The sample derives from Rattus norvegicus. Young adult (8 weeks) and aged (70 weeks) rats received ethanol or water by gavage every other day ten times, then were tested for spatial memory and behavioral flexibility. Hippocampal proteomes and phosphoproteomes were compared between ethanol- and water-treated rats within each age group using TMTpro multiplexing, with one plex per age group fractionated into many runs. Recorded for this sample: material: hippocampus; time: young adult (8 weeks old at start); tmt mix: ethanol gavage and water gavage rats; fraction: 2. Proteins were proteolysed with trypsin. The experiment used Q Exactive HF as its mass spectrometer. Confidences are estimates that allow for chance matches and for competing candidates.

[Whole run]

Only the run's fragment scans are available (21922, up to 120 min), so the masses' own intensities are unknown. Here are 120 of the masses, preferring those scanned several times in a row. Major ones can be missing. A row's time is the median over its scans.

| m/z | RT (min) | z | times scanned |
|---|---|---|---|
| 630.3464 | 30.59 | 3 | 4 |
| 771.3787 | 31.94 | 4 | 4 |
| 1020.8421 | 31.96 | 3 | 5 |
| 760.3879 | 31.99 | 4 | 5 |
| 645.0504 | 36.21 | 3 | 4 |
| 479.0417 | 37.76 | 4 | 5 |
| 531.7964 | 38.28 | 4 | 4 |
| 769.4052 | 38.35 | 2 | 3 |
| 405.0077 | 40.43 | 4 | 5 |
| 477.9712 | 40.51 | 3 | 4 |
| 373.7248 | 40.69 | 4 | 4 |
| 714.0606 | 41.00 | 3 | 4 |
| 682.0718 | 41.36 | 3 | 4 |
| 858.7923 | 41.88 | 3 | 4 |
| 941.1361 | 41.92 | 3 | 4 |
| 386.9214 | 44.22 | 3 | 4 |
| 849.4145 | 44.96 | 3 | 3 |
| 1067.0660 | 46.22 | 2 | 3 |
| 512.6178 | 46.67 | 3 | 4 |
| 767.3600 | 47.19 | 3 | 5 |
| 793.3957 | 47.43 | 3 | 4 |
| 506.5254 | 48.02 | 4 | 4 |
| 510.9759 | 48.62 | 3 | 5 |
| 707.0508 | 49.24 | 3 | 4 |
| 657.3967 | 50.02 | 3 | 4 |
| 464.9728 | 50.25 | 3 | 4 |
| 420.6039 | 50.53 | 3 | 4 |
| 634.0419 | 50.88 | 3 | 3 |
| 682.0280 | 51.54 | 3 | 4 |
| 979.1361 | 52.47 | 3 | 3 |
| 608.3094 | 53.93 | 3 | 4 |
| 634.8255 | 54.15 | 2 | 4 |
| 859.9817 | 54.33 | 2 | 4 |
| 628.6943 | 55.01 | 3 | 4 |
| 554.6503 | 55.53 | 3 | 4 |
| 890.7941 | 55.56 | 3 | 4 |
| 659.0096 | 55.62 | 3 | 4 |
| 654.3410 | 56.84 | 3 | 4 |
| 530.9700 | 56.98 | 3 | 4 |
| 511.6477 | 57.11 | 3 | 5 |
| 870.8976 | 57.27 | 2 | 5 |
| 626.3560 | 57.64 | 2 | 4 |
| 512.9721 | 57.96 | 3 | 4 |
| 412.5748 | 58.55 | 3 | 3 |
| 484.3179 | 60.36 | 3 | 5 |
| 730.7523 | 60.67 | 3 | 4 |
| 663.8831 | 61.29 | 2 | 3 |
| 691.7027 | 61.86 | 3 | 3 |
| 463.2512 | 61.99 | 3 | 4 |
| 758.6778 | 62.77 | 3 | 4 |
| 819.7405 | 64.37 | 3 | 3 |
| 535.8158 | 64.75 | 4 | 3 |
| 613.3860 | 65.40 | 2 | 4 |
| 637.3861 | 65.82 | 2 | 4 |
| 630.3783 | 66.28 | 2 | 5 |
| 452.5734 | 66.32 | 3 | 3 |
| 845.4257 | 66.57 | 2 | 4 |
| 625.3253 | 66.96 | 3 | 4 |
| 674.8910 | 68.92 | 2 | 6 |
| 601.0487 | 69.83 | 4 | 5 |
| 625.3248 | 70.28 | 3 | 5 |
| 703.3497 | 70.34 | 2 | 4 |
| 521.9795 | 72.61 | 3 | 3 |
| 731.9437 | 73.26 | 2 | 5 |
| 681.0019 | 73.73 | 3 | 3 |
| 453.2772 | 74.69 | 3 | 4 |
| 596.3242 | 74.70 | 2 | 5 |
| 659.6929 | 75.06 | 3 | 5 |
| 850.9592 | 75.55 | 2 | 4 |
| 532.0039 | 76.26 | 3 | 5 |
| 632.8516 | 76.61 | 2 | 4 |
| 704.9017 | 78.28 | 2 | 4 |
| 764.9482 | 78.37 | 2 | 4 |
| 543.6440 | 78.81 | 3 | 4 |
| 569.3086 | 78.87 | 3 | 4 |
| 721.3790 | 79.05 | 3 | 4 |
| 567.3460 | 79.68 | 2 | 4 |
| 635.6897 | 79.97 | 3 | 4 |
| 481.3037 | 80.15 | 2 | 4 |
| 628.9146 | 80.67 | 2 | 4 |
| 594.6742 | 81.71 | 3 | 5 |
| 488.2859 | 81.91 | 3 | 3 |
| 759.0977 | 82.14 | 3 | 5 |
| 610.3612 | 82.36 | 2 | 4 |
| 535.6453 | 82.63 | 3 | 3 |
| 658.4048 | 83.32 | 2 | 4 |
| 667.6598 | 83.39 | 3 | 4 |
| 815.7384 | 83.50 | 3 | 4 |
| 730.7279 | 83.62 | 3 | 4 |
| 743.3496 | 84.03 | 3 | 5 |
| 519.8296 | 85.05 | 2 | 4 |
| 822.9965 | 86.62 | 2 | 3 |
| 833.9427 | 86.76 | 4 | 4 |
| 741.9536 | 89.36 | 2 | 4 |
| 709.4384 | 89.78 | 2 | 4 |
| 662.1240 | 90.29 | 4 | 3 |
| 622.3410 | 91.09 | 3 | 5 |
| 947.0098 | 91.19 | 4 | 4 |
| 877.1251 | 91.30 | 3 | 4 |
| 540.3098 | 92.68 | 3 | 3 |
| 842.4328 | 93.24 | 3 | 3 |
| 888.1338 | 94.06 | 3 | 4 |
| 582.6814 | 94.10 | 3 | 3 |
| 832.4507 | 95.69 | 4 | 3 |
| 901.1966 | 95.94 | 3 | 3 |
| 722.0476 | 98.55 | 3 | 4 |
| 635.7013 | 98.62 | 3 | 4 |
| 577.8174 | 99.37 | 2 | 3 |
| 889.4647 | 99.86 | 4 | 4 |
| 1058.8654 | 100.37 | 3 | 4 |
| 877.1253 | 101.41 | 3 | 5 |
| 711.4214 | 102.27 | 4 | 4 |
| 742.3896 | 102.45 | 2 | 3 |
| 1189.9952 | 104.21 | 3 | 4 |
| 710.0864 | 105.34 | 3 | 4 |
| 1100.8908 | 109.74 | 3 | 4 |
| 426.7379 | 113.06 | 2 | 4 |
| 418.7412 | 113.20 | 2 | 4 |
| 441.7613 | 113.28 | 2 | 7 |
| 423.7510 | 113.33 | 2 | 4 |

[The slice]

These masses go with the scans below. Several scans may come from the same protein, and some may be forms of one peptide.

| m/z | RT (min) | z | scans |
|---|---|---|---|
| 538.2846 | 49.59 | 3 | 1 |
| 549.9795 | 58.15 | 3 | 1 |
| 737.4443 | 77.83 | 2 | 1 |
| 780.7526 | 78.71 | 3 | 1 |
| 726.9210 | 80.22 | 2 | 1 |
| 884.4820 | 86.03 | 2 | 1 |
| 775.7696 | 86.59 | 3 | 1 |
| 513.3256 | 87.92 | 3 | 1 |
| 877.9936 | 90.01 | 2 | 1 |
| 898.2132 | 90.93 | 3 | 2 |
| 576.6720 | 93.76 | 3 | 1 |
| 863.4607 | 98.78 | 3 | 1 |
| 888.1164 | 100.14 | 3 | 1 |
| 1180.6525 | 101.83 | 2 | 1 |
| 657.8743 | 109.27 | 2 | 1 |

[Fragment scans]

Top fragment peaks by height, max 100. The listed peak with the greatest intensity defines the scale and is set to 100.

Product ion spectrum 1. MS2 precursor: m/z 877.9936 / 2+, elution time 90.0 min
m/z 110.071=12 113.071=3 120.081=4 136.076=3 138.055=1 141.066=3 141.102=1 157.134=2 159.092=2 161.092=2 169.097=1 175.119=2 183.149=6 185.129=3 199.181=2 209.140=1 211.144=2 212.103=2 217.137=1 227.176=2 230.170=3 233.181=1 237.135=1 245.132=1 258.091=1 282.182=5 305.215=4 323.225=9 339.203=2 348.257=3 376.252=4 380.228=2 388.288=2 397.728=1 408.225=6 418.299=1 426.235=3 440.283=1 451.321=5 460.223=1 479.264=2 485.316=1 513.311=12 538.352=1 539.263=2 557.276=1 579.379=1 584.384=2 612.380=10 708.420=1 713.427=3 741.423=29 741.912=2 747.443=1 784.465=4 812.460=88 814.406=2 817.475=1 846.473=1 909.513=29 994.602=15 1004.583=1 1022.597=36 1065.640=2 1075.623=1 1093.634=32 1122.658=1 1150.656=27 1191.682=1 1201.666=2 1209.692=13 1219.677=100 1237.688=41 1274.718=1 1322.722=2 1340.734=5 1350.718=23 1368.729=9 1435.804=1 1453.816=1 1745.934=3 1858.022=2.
Best candidate: [+304.2071]-AHVEAPIAGSMILAA (confidence 99%)
Marked peaks: 1219.677 b10-H2O | 812.460 b5 | 1237.688 b10 | 1022.597 b7 | 1093.634 b8 | 909.513 b6 | 741.423 b4 | 1150.656 b9 | 1350.718 b11-H2O | 994.602 a7 | 1209.692 a10 | 110.071 immonium H | 513.311 b2 | 612.380 b3 | 1368.729 b11 | 183.149 int(PI-CO) | 1340.734 a11 | 282.182 int(API) | 784.465 a5 | 376.252 b1 | 305.215 whole tag | 426.235 int(PIAGS) | 713.427 a4 | 185.129 int(IA) | 348.257 a1 | 584.384 a3 | 211.144 int(PI) | 227.176 int(IL) | 1065.640 a8 | 339.203 int(PIAG) | 199.181 int(IL-CO) | 161.092 y2 | 157.134 int(IA-CO) | 557.276 int(PIAGSM) | 237.135 int(HV) | 217.137 int(MI-CO) | 485.316 a2 | 1075.623 b8-H2O | 846.473 y9 | 1004.583 b7-H2O | 1122.658 a9 | 169.097 int(AP) | 209.140 int(HV-CO) | 141.102 int(AP-CO) | 245.132 int(MI)

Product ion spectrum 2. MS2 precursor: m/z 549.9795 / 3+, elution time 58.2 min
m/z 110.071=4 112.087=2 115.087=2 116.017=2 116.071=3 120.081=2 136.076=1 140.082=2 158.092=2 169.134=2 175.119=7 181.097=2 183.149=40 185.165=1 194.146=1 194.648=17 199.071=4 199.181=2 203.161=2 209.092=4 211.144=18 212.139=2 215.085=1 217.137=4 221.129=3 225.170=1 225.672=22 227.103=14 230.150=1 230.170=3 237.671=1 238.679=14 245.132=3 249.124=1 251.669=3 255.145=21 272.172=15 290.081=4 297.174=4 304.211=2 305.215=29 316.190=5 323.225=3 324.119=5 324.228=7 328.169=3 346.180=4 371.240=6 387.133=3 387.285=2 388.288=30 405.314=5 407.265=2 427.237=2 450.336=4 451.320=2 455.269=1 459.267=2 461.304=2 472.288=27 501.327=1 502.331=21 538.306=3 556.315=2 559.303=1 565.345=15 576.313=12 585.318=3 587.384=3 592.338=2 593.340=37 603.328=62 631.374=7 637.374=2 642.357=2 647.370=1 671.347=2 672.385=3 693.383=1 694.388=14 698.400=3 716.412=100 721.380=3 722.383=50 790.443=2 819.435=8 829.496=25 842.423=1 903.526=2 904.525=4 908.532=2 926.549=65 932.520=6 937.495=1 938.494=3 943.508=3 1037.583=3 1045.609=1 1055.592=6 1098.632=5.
Best candidate: K[+304.2071]C[+57.0215]EPIIMTVPR (confidence 98%)
Marked peaks: 716.412 y6 | 926.549 y8 | 603.328 y5 | 722.383 b3 | 183.149 int(PI-CO) | 593.340 b2 | 305.215 whole tag | 472.288 y4 | 829.496 y7 | 255.145 y2-NH3 | 211.144 int(PI) | 272.172 y2 | 565.345 a2 | 694.388 a3 | 227.103 int(EP) | 576.313 b2-NH3 | 819.435 b4 | 324.228 int(PII) | 175.119 y1 | 932.520 b5 | 371.240 y3 | 1055.592 y9 | 405.314 a1 | 290.081 int(C[+57.0215]E) | 297.174 b2 2+ | 346.180 int(IMT) | 217.137 int(IM-CO) | 904.525 a5 | 209.092 int(EP-H2O) | 328.169 int(IMT-H2O) | 387.133 int(C[+57.0215]EP) | 245.132 int(IM) | 698.400 y6-H2O | 585.318 y5-H2O | 1037.583 y9-H2O | 908.532 y8-H2O | 112.087 immonium R-NH3 | 158.092 y1-NH3 | 556.315 int(PIIMT) | 1045.609 b6 | 455.269 int(PIIM)

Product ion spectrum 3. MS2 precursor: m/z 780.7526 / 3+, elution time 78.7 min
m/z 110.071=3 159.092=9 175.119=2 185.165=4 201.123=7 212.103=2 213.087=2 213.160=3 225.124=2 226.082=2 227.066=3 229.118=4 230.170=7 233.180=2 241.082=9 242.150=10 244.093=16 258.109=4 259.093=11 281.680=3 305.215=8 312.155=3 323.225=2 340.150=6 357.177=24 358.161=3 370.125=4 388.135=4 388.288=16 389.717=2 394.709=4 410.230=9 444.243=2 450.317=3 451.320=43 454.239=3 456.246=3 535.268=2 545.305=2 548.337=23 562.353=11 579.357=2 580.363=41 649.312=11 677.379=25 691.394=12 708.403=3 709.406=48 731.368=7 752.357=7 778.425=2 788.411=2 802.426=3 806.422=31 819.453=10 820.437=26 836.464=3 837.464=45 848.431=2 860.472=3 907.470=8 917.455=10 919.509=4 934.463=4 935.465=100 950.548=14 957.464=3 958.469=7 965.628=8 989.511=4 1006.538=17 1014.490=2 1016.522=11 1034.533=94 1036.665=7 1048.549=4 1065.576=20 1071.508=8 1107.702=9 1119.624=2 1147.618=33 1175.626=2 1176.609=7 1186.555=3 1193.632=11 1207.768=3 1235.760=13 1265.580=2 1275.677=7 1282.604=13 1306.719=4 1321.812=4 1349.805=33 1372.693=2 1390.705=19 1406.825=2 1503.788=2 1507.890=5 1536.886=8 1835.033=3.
Best candidate: DK[+304.2071]EEEVIQDIQEEK[+304.2071] (confidence 99%)
Marked peaks: 935.465 b5 | 1034.533 b6 | 709.406 y3 | 837.464 y4 | 451.320 y1 | 580.363 y2 | 1147.618 b7 | 806.422 b4 | 820.437 y4-NH3 | 677.379 b3 | 357.177 int(IQD) | 548.337 b2 | 1065.576 y6 | 1390.705 b9 | 1006.538 a6 | 244.093 int(QD) | 950.548 y5 | 691.394 y3-H2O | 259.093 int(EE) | 562.353 y2-H2O | 1193.632 y7 | 1016.522 b6-H2O | 819.453 y4-H2O | 917.455 b5-H2O | 242.150 int(IQ) | 410.230 y4-H2O 2+ | 241.082 int(EE-H2O) | 305.215 whole tag | 907.470 a5 | 1275.677 b8 | 1176.609 y7-NH3 | 201.123 int(EV-CO) | 340.150 int(EEV-H2O) | 388.135 int(EEE) | 1048.549 y6-NH3 | 370.125 int(EEE-H2O) | 229.118 int(EV) | 394.709 b4-H2O 2+ | 185.165 int(VI-CO) | 1306.719 y8 | 258.109 int(QE) | 281.680 y2-H2O 2+ | 213.160 int(VI) | 358.161 int(EEV) | 456.246 int(VIQD) | 1503.788 b10 | 1175.626 y7-H2O | 778.425 a4 | 1372.693 b9-H2O | 1119.624 a7 | 788.411 b4-H2O

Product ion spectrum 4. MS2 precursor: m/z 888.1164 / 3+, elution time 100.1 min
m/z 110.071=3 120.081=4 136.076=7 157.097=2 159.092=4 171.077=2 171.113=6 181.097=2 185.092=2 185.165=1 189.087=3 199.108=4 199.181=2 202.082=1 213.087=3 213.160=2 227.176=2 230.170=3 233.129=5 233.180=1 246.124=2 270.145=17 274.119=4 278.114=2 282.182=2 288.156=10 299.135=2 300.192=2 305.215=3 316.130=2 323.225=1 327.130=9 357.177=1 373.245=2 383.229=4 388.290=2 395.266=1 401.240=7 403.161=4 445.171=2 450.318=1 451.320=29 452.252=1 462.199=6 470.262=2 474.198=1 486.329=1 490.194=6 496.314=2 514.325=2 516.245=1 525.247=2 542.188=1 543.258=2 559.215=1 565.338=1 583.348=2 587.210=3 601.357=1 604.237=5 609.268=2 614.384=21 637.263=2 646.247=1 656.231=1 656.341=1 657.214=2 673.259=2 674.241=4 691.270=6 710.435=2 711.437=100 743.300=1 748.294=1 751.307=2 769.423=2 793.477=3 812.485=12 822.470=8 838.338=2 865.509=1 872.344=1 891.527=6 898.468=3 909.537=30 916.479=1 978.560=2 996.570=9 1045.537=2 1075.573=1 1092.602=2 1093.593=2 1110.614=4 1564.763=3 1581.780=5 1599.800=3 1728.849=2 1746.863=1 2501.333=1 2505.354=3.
Best candidate: TSVLLSWEFPDNYNSPTPYK[+304.2071] (confidence 99%)
Marked peaks: 711.437 y3 | 909.537 y5 | 451.320 y1 | 614.384 y2 | 270.145 b3-H2O | 812.485 y4 | 288.156 b3 | 327.130 int(PDN) | 996.570 y6 | 136.076 immonium Y | 401.240 b4 | 691.270 int(PDNYNS) | 891.527 y5-H2O | 462.199 int(YNSP) | 490.194 int(PDNY) | 171.113 int(PT-CO) | 1581.780 y11-H2O | 604.237 int(PDNYN) | 199.108 int(PT) | 274.119 int(SW) | 1110.614 y7 | 120.081 immonium F | 403.161 int(SWE) | 383.229 b4-H2O | 159.092 immonium W | 213.087 int(PD) | 1599.800 y11 | 189.087 b2 | 305.215 whole tag | 898.468 b8-H2O | 316.130 int(WE) | 1728.849 y12-H2O | 496.314 b5-H2O | 185.092 int(SP) | 300.192 int(SVL) | 278.114 int(NY) | 171.077 b2-H2O | 227.176 int(LL) | 373.245 a4 | 978.560 y6-H2O | 1093.593 y7-NH3 | 282.182 int(SVL-H2O) | 1045.537 b9-H2O | 246.124 int(SW-CO) | 181.097 int(PT-H2O) | 1092.602 y7-H2O | 514.325 b5 | 157.097 int(SP-CO) | 213.160 int(VL) | 199.181 int(LL-CO) | 299.135 int(NSP) | 583.348 b6-H2O | 769.423 b7-H2O | 486.329 a5 | 1746.863 y12 | 474.198 int(FPDN) | 516.245 int(LSWE) | 202.082 int(NS) | 916.479 b8 | 185.165 int(VL-CO) | 601.357 b6

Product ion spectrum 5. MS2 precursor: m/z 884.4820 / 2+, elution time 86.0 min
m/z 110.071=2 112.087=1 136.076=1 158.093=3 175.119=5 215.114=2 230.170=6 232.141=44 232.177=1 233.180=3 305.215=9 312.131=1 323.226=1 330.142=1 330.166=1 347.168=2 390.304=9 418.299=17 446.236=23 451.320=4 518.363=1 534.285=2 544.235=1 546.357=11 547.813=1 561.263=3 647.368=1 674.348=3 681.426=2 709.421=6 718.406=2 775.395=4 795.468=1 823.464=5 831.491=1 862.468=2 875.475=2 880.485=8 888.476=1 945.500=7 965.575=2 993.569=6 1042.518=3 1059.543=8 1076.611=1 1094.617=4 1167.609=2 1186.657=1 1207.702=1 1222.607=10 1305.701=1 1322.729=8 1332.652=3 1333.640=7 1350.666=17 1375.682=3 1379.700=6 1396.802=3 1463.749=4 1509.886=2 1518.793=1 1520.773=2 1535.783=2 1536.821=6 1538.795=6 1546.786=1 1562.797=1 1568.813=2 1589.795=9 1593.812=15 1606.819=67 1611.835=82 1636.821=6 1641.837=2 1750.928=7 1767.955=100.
Best candidate: [+304.2071]-IQYNGLTLDVDGR (confidence 99%)
Marked peaks: 1767.955 precursor | 232.141 y2 | 446.236 y4 | 1350.666 y12 | 418.299 b1 | 546.357 b2 | 1222.607 y11 | 390.304 a1 | 305.215 whole tag | 880.485 b5 | 1059.543 y10 | 1322.729 b9 | 945.500 y9 | 1333.640 y12-NH3 | 1536.821 b11 | 993.569 b6 | 709.421 b3 | 823.464 b4 | 175.119 y1 | 1094.617 b7 | 775.395 y7 | 561.263 y5 | 1332.652 y12-H2O | 1042.518 y10-NH3 | 158.093 y1-NH3 | 674.348 y6 | 347.168 y3 | 875.475 precursor-H2O 2+ | 215.114 y2-NH3 | 681.426 a3 | 965.575 a6 | 862.468 b5-H2O | 136.076 immonium Y | 888.476 y8 | 544.235 y5-NH3 | 1207.702 b8 | 330.142 y3-NH3 | 518.363 a2 | 330.166 int(TLD) | 112.087 immonium R-NH3 | 795.468 a4 | 1305.701 b9-NH3 | 1076.611 b7-H2O

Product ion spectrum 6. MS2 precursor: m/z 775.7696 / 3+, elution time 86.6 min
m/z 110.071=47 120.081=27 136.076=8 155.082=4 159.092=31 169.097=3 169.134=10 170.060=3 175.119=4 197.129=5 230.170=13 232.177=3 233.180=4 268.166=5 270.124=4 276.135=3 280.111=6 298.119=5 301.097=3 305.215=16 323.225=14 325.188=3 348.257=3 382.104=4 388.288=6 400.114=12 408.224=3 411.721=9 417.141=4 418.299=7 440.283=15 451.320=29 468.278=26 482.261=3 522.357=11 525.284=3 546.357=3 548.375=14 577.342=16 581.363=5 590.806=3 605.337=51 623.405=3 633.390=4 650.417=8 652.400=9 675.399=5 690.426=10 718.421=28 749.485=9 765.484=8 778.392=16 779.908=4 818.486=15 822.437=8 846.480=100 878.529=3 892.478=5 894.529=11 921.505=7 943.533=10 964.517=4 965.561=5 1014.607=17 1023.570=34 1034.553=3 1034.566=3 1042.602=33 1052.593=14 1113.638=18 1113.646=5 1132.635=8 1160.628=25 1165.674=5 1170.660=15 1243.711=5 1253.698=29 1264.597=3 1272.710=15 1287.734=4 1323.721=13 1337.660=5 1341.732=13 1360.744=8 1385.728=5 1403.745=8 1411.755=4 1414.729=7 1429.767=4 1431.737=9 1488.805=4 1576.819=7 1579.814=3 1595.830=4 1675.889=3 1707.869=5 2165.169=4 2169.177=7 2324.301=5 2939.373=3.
Best candidate: [+304.2071]-LYALEEHLSSEVQAK[+304.2071] (confidence 99%)
Marked peaks: 110.071 immonium H | 1023.570 b6 | 451.320 y1 | 1160.628 b7 | 305.215 whole tag | 1052.593 y7 | 522.357 y2 | 894.529 b5 | 652.400 b3 | 749.485 y4 | 1360.744 b9 | 136.076 immonium Y | 650.417 y3 | 765.484 b4 | 1132.635 a7 | 418.299 b1 | 1576.819 b11 | 1165.674 y8 | 965.561 y6 | 581.363 b2 | 1429.767 b10-H2O | 779.908 b11-H2O 2+ | 633.390 y3-NH3 | 878.529 y5 | 1675.889 b12

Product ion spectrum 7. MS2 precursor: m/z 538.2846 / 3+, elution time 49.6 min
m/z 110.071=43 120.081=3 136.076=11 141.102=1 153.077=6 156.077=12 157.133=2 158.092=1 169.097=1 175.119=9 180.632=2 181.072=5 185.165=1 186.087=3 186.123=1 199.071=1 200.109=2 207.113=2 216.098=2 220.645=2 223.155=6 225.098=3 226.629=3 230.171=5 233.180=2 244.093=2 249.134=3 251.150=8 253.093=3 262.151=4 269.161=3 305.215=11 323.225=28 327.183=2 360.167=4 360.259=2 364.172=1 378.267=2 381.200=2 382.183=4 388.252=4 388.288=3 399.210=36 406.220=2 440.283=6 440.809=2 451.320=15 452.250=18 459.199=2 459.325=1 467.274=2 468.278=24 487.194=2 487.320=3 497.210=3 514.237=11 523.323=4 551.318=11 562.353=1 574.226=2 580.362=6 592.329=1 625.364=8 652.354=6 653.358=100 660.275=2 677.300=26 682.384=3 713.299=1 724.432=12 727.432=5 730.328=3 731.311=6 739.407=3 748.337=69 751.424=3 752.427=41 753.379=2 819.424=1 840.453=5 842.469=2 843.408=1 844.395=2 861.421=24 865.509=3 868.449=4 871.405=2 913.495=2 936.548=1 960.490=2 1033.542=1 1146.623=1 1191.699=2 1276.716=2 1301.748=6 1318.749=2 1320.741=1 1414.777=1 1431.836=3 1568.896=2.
Best candidate: [+304.2071]-YANVIAYDHSR (confidence 99%)
Marked peaks: 653.358 b3 | 748.337 y6 | 110.071 immonium H | 752.427 b4 | 399.210 y3 | 677.300 y5 | 861.421 y7 | 468.278 b1 | 724.432 a4 | 136.076 immonium Y | 514.237 y4 | 305.215 whole tag | 175.119 y1 | 625.364 a3 | 440.283 a1 | 731.311 y6-NH3 | 382.183 y3-NH3 | 262.151 y2 | 730.328 y6-H2O | 186.087 int(AN) | 225.098 int(HS) | 253.093 int(DH) | 497.210 y4-NH3 | 865.509 b5 | 960.490 y8 | 200.109 y3 2+ | 487.194 int(AYDH) | 381.200 y3-H2O | 844.395 y7-NH3 | 660.275 y5-NH3 | 936.548 b6 | 843.408 y7-H2O | 158.092 y1-NH3

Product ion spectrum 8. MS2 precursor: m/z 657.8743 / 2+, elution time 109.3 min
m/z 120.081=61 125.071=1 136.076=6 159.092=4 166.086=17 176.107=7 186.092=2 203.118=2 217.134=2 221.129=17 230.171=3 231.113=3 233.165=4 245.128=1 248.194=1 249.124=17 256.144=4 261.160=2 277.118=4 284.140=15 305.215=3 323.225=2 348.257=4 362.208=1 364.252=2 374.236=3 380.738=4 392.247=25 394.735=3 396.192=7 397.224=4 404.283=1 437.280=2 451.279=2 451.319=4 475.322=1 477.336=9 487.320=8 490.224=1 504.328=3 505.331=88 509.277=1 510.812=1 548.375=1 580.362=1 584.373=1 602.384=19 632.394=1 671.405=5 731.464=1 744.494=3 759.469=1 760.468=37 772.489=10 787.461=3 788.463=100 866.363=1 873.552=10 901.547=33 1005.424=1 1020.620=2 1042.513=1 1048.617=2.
Best candidate: [+304.2071]-SLPWLFTF (confidence 99%)
Marked peaks: 788.463 b4 | 505.331 b2 | 120.081 immonium F | 760.468 a4 | 901.547 b5 | 392.247 b1 | 602.384 b3 | 249.124 y2-H2O | 166.086 y1 | 284.140 int(PW) | 873.552 a5 | 477.336 a2 | 487.320 b2-H2O | 396.192 y3-H2O | 397.224 int(LPW) | 159.092 immonium W | 256.144 int(PW-CO) | 233.165 int(LF-CO) | 305.215 whole tag | 261.160 int(LF) | 1048.617 b6 | 364.252 a1 | 1020.620 a6 | 362.208 int(LFT) | 509.277 y4-H2O | 584.373 b3-H2O

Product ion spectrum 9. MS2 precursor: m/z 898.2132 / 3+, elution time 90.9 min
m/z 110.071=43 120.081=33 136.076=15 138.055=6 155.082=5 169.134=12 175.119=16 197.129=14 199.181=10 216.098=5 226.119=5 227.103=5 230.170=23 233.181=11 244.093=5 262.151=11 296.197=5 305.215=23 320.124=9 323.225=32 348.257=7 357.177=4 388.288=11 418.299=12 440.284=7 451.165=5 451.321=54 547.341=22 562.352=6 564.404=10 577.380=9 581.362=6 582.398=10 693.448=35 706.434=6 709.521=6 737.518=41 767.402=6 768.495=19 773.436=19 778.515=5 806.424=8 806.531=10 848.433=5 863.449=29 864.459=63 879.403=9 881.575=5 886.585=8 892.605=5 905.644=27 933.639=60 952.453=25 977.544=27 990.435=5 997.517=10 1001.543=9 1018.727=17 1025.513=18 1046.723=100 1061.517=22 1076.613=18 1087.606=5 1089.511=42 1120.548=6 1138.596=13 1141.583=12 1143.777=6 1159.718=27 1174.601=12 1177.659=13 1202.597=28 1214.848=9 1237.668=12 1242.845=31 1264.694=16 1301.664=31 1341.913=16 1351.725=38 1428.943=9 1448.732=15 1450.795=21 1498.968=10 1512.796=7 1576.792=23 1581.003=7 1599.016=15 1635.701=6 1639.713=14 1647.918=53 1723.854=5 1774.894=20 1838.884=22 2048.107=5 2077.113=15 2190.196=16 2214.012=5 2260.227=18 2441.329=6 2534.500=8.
Best candidate: [+304.2071]-K[+304.2071]PVIPVVSSTVLPSTYQIR (confidence 99%)
Marked peaks: 1046.723 b4 | 864.459 y7 | 933.639 b3 | 737.518 b1 | 1351.725 y12 | 1242.845 b6 | 905.644 a3 | 977.544 y8 | 305.215 whole tag | 1450.795 y13 | 1076.613 y9 | 1018.727 a4 | 1341.913 b7 | 175.119 y1 | 1264.694 y11 | 136.076 immonium Y | 1599.016 b10-H2O | 1177.659 y10 | 1214.848 a6 | 1428.943 b8 | 767.402 y6 | 1143.777 b5 | 709.521 a1 | 296.197 int(PVV)

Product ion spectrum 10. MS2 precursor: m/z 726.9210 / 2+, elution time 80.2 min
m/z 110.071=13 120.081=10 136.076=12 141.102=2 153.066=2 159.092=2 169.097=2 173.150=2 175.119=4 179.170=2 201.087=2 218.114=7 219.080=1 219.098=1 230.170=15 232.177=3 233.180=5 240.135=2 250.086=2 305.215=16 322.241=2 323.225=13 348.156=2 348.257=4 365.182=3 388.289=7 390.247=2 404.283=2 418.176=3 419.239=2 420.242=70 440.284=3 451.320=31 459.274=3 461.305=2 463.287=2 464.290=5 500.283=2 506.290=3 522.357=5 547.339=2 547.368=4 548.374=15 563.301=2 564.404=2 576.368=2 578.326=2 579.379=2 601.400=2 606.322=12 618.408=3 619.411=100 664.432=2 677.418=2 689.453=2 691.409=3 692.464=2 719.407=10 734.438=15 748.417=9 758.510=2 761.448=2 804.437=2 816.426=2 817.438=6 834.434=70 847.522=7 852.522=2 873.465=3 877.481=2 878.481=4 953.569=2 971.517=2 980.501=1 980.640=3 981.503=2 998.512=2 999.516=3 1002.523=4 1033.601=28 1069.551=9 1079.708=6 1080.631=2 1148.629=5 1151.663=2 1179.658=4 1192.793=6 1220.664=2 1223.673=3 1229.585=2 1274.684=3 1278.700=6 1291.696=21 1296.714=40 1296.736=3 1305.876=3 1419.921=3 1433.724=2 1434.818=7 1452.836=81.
Best candidate: [+304.2071]-N[+0.9840]WLDPAK[+304.2071] (confidence 99%)
Marked peaks: 619.411 y3 | 1452.836 precursor | 834.434 b4 | 420.242 b1 | 451.320 y1 | 1033.601 y6 | 305.215 whole tag | 734.438 y4 | 606.322 b2 | 719.407 b3 | 847.522 y5 | 522.357 y2 | 1002.523 b6 | 691.409 a3 | 169.097 int(PA) | 816.426 b4-H2O | 159.092 immonium W | 578.326 a2 | 601.400 y3-H2O | 141.102 int(PA-CO)

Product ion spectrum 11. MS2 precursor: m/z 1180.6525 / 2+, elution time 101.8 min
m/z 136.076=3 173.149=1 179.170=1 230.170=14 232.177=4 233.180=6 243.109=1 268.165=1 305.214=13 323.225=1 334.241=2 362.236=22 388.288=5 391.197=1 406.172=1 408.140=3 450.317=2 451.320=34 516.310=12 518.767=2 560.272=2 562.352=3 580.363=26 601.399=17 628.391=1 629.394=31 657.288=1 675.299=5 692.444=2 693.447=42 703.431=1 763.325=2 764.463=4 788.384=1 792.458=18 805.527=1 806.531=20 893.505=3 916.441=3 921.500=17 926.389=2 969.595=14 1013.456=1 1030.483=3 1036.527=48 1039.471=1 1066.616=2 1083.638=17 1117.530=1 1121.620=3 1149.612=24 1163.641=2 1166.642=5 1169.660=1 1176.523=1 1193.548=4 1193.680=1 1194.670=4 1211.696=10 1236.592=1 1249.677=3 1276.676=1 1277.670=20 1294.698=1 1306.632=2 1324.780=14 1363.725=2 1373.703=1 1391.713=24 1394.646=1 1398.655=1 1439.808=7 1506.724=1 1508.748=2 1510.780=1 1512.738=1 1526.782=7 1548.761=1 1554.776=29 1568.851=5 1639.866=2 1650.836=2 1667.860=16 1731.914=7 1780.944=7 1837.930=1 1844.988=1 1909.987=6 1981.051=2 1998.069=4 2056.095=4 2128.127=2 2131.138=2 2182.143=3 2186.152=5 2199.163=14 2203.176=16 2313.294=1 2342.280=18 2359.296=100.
Best candidate: [+304.2071]-GPGIYEDLQNYILEK[+304.2071] (confidence 99%)
Marked peaks: 1036.527 b7 | 693.447 y3 | 451.320 y1 | 629.394 b4 | 1554.776 b11 | 580.363 y2 | 1391.713 b10 | 1149.612 b8 | 362.236 b1 | 1277.670 b9 | 806.531 y4 | 792.458 b5 | 1083.638 y6 | 921.500 b6 | 601.399 a4 | 1667.860 b12 | 969.595 y5 | 1324.780 y8 | 305.214 whole tag | 516.310 b3 | 1211.696 y7 | 1731.914 y11 | 1526.782 a11 | 1439.808 y9 | 1780.944 b13 | 1909.987 b14 | 1568.851 y10 | 675.299 int(PGIYED) | 764.463 a5 | 1194.670 y7-NH3 | 562.352 y2-H2O | 408.140 int(YED) | 1249.677 a9 | 1121.620 a8 | 136.076 immonium Y | 893.505 a6 | 1363.725 a10 | 1639.866 a12 | 560.272 int(PGIYE) | 1650.836 b12-NH3 | 1981.051 y14-H2O | 1066.616 y6-NH3 | 334.241 a1 | 391.197 int(NYI) | 243.109 int(QN) | 1193.680 y7-H2O | 268.165 int(PGI) | 406.172 int(QNY) | 1373.703 b10-H2O | 1844.988 y12

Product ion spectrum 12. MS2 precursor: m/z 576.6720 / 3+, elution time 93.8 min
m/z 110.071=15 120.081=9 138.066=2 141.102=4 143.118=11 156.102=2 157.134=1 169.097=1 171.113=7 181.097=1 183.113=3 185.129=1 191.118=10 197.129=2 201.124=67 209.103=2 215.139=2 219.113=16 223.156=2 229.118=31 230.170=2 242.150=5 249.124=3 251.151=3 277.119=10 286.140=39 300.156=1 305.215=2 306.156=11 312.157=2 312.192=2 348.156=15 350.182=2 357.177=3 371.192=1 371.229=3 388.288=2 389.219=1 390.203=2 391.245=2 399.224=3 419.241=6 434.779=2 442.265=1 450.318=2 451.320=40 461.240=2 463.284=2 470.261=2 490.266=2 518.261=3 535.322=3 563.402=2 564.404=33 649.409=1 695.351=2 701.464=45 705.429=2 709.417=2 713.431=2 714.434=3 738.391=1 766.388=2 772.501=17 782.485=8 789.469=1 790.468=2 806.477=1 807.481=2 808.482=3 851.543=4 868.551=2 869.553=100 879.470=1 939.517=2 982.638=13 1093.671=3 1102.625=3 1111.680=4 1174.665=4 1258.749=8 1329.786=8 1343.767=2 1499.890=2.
Best candidate: DLGLAFEIPAHIK[+304.2071] (confidence 99%)
Marked peaks: 869.553 y5 | 201.124 a2 | 701.464 y3 | 451.320 y1 | 286.140 b3 | 564.404 y2 | 229.118 b2 | 772.501 y4 | 219.113 int(AF) | 110.071 immonium H | 348.156 int(AFE) | 982.638 y6 | 306.156 int(PAH) | 143.118 int(LG-CO) | 191.118 int(AF-CO) | 277.119 int(FE) | 120.081 immonium F | 1258.749 y8 | 1329.786 y9 | 171.113 int(LG) | 419.241 int(IPAH) | 242.150 int(GLA) | 141.102 int(PA-CO) | 1111.680 y7 | 399.224 b4 | 1093.671 y7-H2O | 371.229 a4 | 251.151 int(HI) | 249.124 int(FE-CO) | 1499.890 y11 | 461.240 int(LAFE) | 223.156 int(HI-CO) | 209.103 int(AH) | 305.215 whole tag | 713.431 y10-NH3 2+ | 390.203 int(FEI) | 470.261 b5 | 389.219 int(GLAF) | 169.097 int(PA) | 185.129 int(LA) | 442.265 a5 | 157.134 int(LA-CO)

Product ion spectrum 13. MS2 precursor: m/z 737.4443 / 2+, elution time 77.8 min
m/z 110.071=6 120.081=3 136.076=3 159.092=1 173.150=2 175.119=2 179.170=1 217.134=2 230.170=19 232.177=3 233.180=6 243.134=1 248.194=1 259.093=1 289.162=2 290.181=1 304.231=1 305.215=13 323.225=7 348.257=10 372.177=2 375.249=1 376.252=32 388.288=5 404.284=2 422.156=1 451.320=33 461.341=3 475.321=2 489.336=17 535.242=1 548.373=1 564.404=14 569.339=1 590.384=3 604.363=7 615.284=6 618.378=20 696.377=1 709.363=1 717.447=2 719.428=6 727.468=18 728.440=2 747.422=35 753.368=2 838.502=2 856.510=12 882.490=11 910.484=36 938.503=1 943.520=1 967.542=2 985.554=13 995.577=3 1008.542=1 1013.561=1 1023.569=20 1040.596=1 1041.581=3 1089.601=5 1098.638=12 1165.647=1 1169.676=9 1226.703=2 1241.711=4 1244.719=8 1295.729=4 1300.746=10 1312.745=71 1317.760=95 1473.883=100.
Best candidate: [+304.2071]-AIEEYLK[+304.2071] (confidence 99%)
Marked peaks: 1473.883 precursor | 910.484 b5 | 747.422 b4 | 451.320 y1 | 376.252 b1 | 618.378 b3 | 1023.569 b6 | 727.468 y3 | 489.336 b2 | 564.404 y2 | 305.215 whole tag | 985.554 y5 | 856.510 y4 | 1098.638 y6 | 882.490 a5 | 348.257 a1 | 719.428 a4 | 590.384 a3 | 461.341 a2 | 136.076 immonium Y | 995.577 a6 | 967.542 y5-H2O | 372.177 int(IEE) | 728.440 precursor-H2O 2+ | 838.502 y4-H2O | 422.156 int(EEY) | 535.242 int(IEEY)

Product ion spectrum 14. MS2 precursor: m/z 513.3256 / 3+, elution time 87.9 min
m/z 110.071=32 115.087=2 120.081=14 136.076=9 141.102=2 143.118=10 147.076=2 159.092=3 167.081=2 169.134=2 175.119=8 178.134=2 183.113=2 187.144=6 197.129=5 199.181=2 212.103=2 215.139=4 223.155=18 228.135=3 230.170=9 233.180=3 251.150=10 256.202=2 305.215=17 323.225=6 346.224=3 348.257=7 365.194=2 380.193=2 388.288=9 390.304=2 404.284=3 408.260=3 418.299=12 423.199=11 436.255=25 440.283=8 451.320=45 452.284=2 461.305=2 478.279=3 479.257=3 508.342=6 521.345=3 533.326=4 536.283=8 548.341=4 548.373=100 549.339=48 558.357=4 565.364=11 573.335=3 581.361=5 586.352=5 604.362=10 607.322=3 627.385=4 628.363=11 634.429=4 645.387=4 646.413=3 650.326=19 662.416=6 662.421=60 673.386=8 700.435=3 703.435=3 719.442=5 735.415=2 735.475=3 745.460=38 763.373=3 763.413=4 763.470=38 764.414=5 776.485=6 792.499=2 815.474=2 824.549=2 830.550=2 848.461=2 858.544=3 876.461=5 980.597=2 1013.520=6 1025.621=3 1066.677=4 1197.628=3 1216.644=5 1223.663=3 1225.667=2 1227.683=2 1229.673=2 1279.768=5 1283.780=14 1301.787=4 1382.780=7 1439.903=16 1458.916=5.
Best candidate: [+304.2071]-MLLTINPK[+304.2071] (confidence 99%)
Marked peaks: 548.373 y2 | 662.421 b3 | 549.339 b2 | 451.320 y1 | 763.470 b4 | 745.460 b4-H2O | 436.255 b1 | 305.215 whole tag | 187.144 int(LT-CO) | 662.416 y3 | 197.129 int(LT-H2O) | 634.429 a3 | 215.139 int(LT) | 645.387 y3-NH3 | 735.475 a4 | 408.260 a1 | 228.135 int(IN) | 858.544 b5-H2O | 521.345 a2 | 212.103 int(NP)

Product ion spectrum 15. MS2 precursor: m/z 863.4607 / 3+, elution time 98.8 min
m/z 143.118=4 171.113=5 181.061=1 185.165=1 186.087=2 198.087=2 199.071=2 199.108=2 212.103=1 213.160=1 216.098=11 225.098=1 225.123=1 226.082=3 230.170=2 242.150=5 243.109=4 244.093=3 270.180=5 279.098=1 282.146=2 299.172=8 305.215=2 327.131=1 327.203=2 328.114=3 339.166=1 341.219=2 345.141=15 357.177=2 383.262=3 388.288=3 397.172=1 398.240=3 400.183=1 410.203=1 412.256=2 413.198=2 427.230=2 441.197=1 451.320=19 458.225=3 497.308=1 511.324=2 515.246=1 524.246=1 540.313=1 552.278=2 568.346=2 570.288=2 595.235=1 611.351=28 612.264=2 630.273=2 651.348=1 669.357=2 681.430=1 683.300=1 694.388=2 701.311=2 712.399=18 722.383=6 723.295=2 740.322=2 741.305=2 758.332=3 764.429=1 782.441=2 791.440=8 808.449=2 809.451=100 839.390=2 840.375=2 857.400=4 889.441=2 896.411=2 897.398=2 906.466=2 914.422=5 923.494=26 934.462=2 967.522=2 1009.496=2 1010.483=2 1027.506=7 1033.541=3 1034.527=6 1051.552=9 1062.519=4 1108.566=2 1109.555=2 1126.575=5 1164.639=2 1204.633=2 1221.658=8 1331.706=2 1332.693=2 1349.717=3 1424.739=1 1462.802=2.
Best candidate: TNELGDAGVGLVLQGLQNPTC[+57.0215]K[+304.2071] (confidence 99%)
Marked peaks: 809.451 y4 | 611.351 y2 | 923.494 y5 | 451.320 y1 | 712.399 y3 | 345.141 b3 | 216.098 b2 | 1051.552 y6 | 1221.658 y8 | 791.440 y4-H2O | 299.172 int(LQG) | 1027.506 b11 | 1034.527 y6-NH3 | 1126.575 b12 | 242.150 int(LQ) | 171.113 int(LG) | 270.180 int(VGL) | 914.422 b10 | 243.109 int(QN) | 857.400 b9 | 143.118 int(LG-CO) | 1033.541 y6-H2O | 1349.717 y9 | 328.114 b3-NH3 | 398.240 int(VLQG) | 244.093 int(NE) | 758.332 b8 | 226.082 int(NE-H2O) | 458.225 b4 | 840.375 b9-NH3 | 1010.483 b11-NH3 | 199.108 int(PT) | 1204.633 y8-NH3 | 1331.706 y9-H2O | 694.388 y3-H2O | 305.215 whole tag | 1109.555 b12-NH3 | 1462.802 y10 | 198.087 b2-H2O | 427.230 int(QGLQ) | 896.411 b10-H2O | 1009.496 b11-H2O | 897.398 b10-NH3 | 612.264 b6-H2O | 741.305 b8-NH3 | 186.087 int(QG) | 740.322 b8-H2O | 1332.693 y9-NH3 | 906.466 y5-NH3 | 701.311 b7 | 630.273 b6 | 1108.566 b12-H2O | 1164.639 y7 | 412.256 int(LQGL) | 839.390 b9-H2O | 199.071 b2-NH3 | 327.203 int(GVGL) | 341.219 int(VLQ) | 357.177 int(NEL) | 212.103 int(NP) | 515.246 b5 | 441.197 b4-NH3 | 683.300 b7-H2O | 339.166 int(NEL-H2O) | 1424.739 b15 | 327.131 b3-H2O | 213.160 int(LV) | 185.165 int(LV-CO)

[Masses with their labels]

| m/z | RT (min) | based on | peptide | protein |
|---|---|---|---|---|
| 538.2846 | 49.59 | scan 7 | [+304.2071]-YANVIAYDHSR | Ptprs (or a close relative) |
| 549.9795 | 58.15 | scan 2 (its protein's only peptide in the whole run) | K[+304.2071]C[+57.0215]EPIIMTVPR | Coro1c (rests on one peptide) |
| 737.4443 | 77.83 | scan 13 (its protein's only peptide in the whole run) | [+304.2071]-AIEEYLK[+304.2071] | Dab2ip (rests on one peptide) |
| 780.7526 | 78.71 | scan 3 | DK[+304.2071]EEEVIQDIQEEK[+304.2071] | Epb41l2 |
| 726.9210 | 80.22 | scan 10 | [+304.2071]-N[+0.9840]WLDPAK[+304.2071] | Epb41l2 |
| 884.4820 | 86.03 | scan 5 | [+304.2071]-IQYNGLTLDVDGR | Ptprs |
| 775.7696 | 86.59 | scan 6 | [+304.2071]-LYALEEHLSSEVQAK[+304.2071] | Rock2 |
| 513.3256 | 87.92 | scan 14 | [+304.2071]-MLLTINPK[+304.2071] | Mt-nd4 |
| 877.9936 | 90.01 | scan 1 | [+304.2071]-AHVEAPIAGSMILAA | Mt-nd4 |
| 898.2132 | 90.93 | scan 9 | [+304.2071]-K[+304.2071]PVIPVVSSTVLPSTYQIR | Pik3r4 |
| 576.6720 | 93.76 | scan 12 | DLGLAFEIPAHIK[+304.2071] | Ddx1 |
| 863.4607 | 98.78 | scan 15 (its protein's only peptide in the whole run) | TNELGDAGVGLVLQGLQNPTC[+57.0215]K[+304.2071] | Rnh1 (rests on one peptide) |
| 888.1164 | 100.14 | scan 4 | TSVLLSWEFPDNYNSPTPYK[+304.2071] | Ptprs |
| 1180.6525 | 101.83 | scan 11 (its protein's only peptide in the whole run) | [+304.2071]-GPGIYEDLQNYILEK[+304.2071] | Tmx4 (rests on one peptide) |
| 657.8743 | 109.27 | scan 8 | [+304.2071]-SLPWLFTF | Epb41l2 |

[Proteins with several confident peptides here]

- Scans 1 and 14: 2 peptides of NADH-ubiquinone oxidoreductase chain 4 (Mt-nd4, P05508). These scans cover residues 219-233 and 445-452 of its 459 residues.
- Scans 3, 8 and 10: 3 peptides of Erythrocyte membrane protein band 4.1-like 2 (Epb41l2, D3ZAY7). These scans cover residues 166-179, 266-272 and 280-287 of its 802 residues.
- Scans 4, 5 and 7: 3 peptides of Receptor-type tyrosine-protein phosphatase S (Ptprs, Q64605). These scans cover residues 1023-1055 and 1381-1391 of its 1907 residues. 1 of the peptides could also come from a close relative.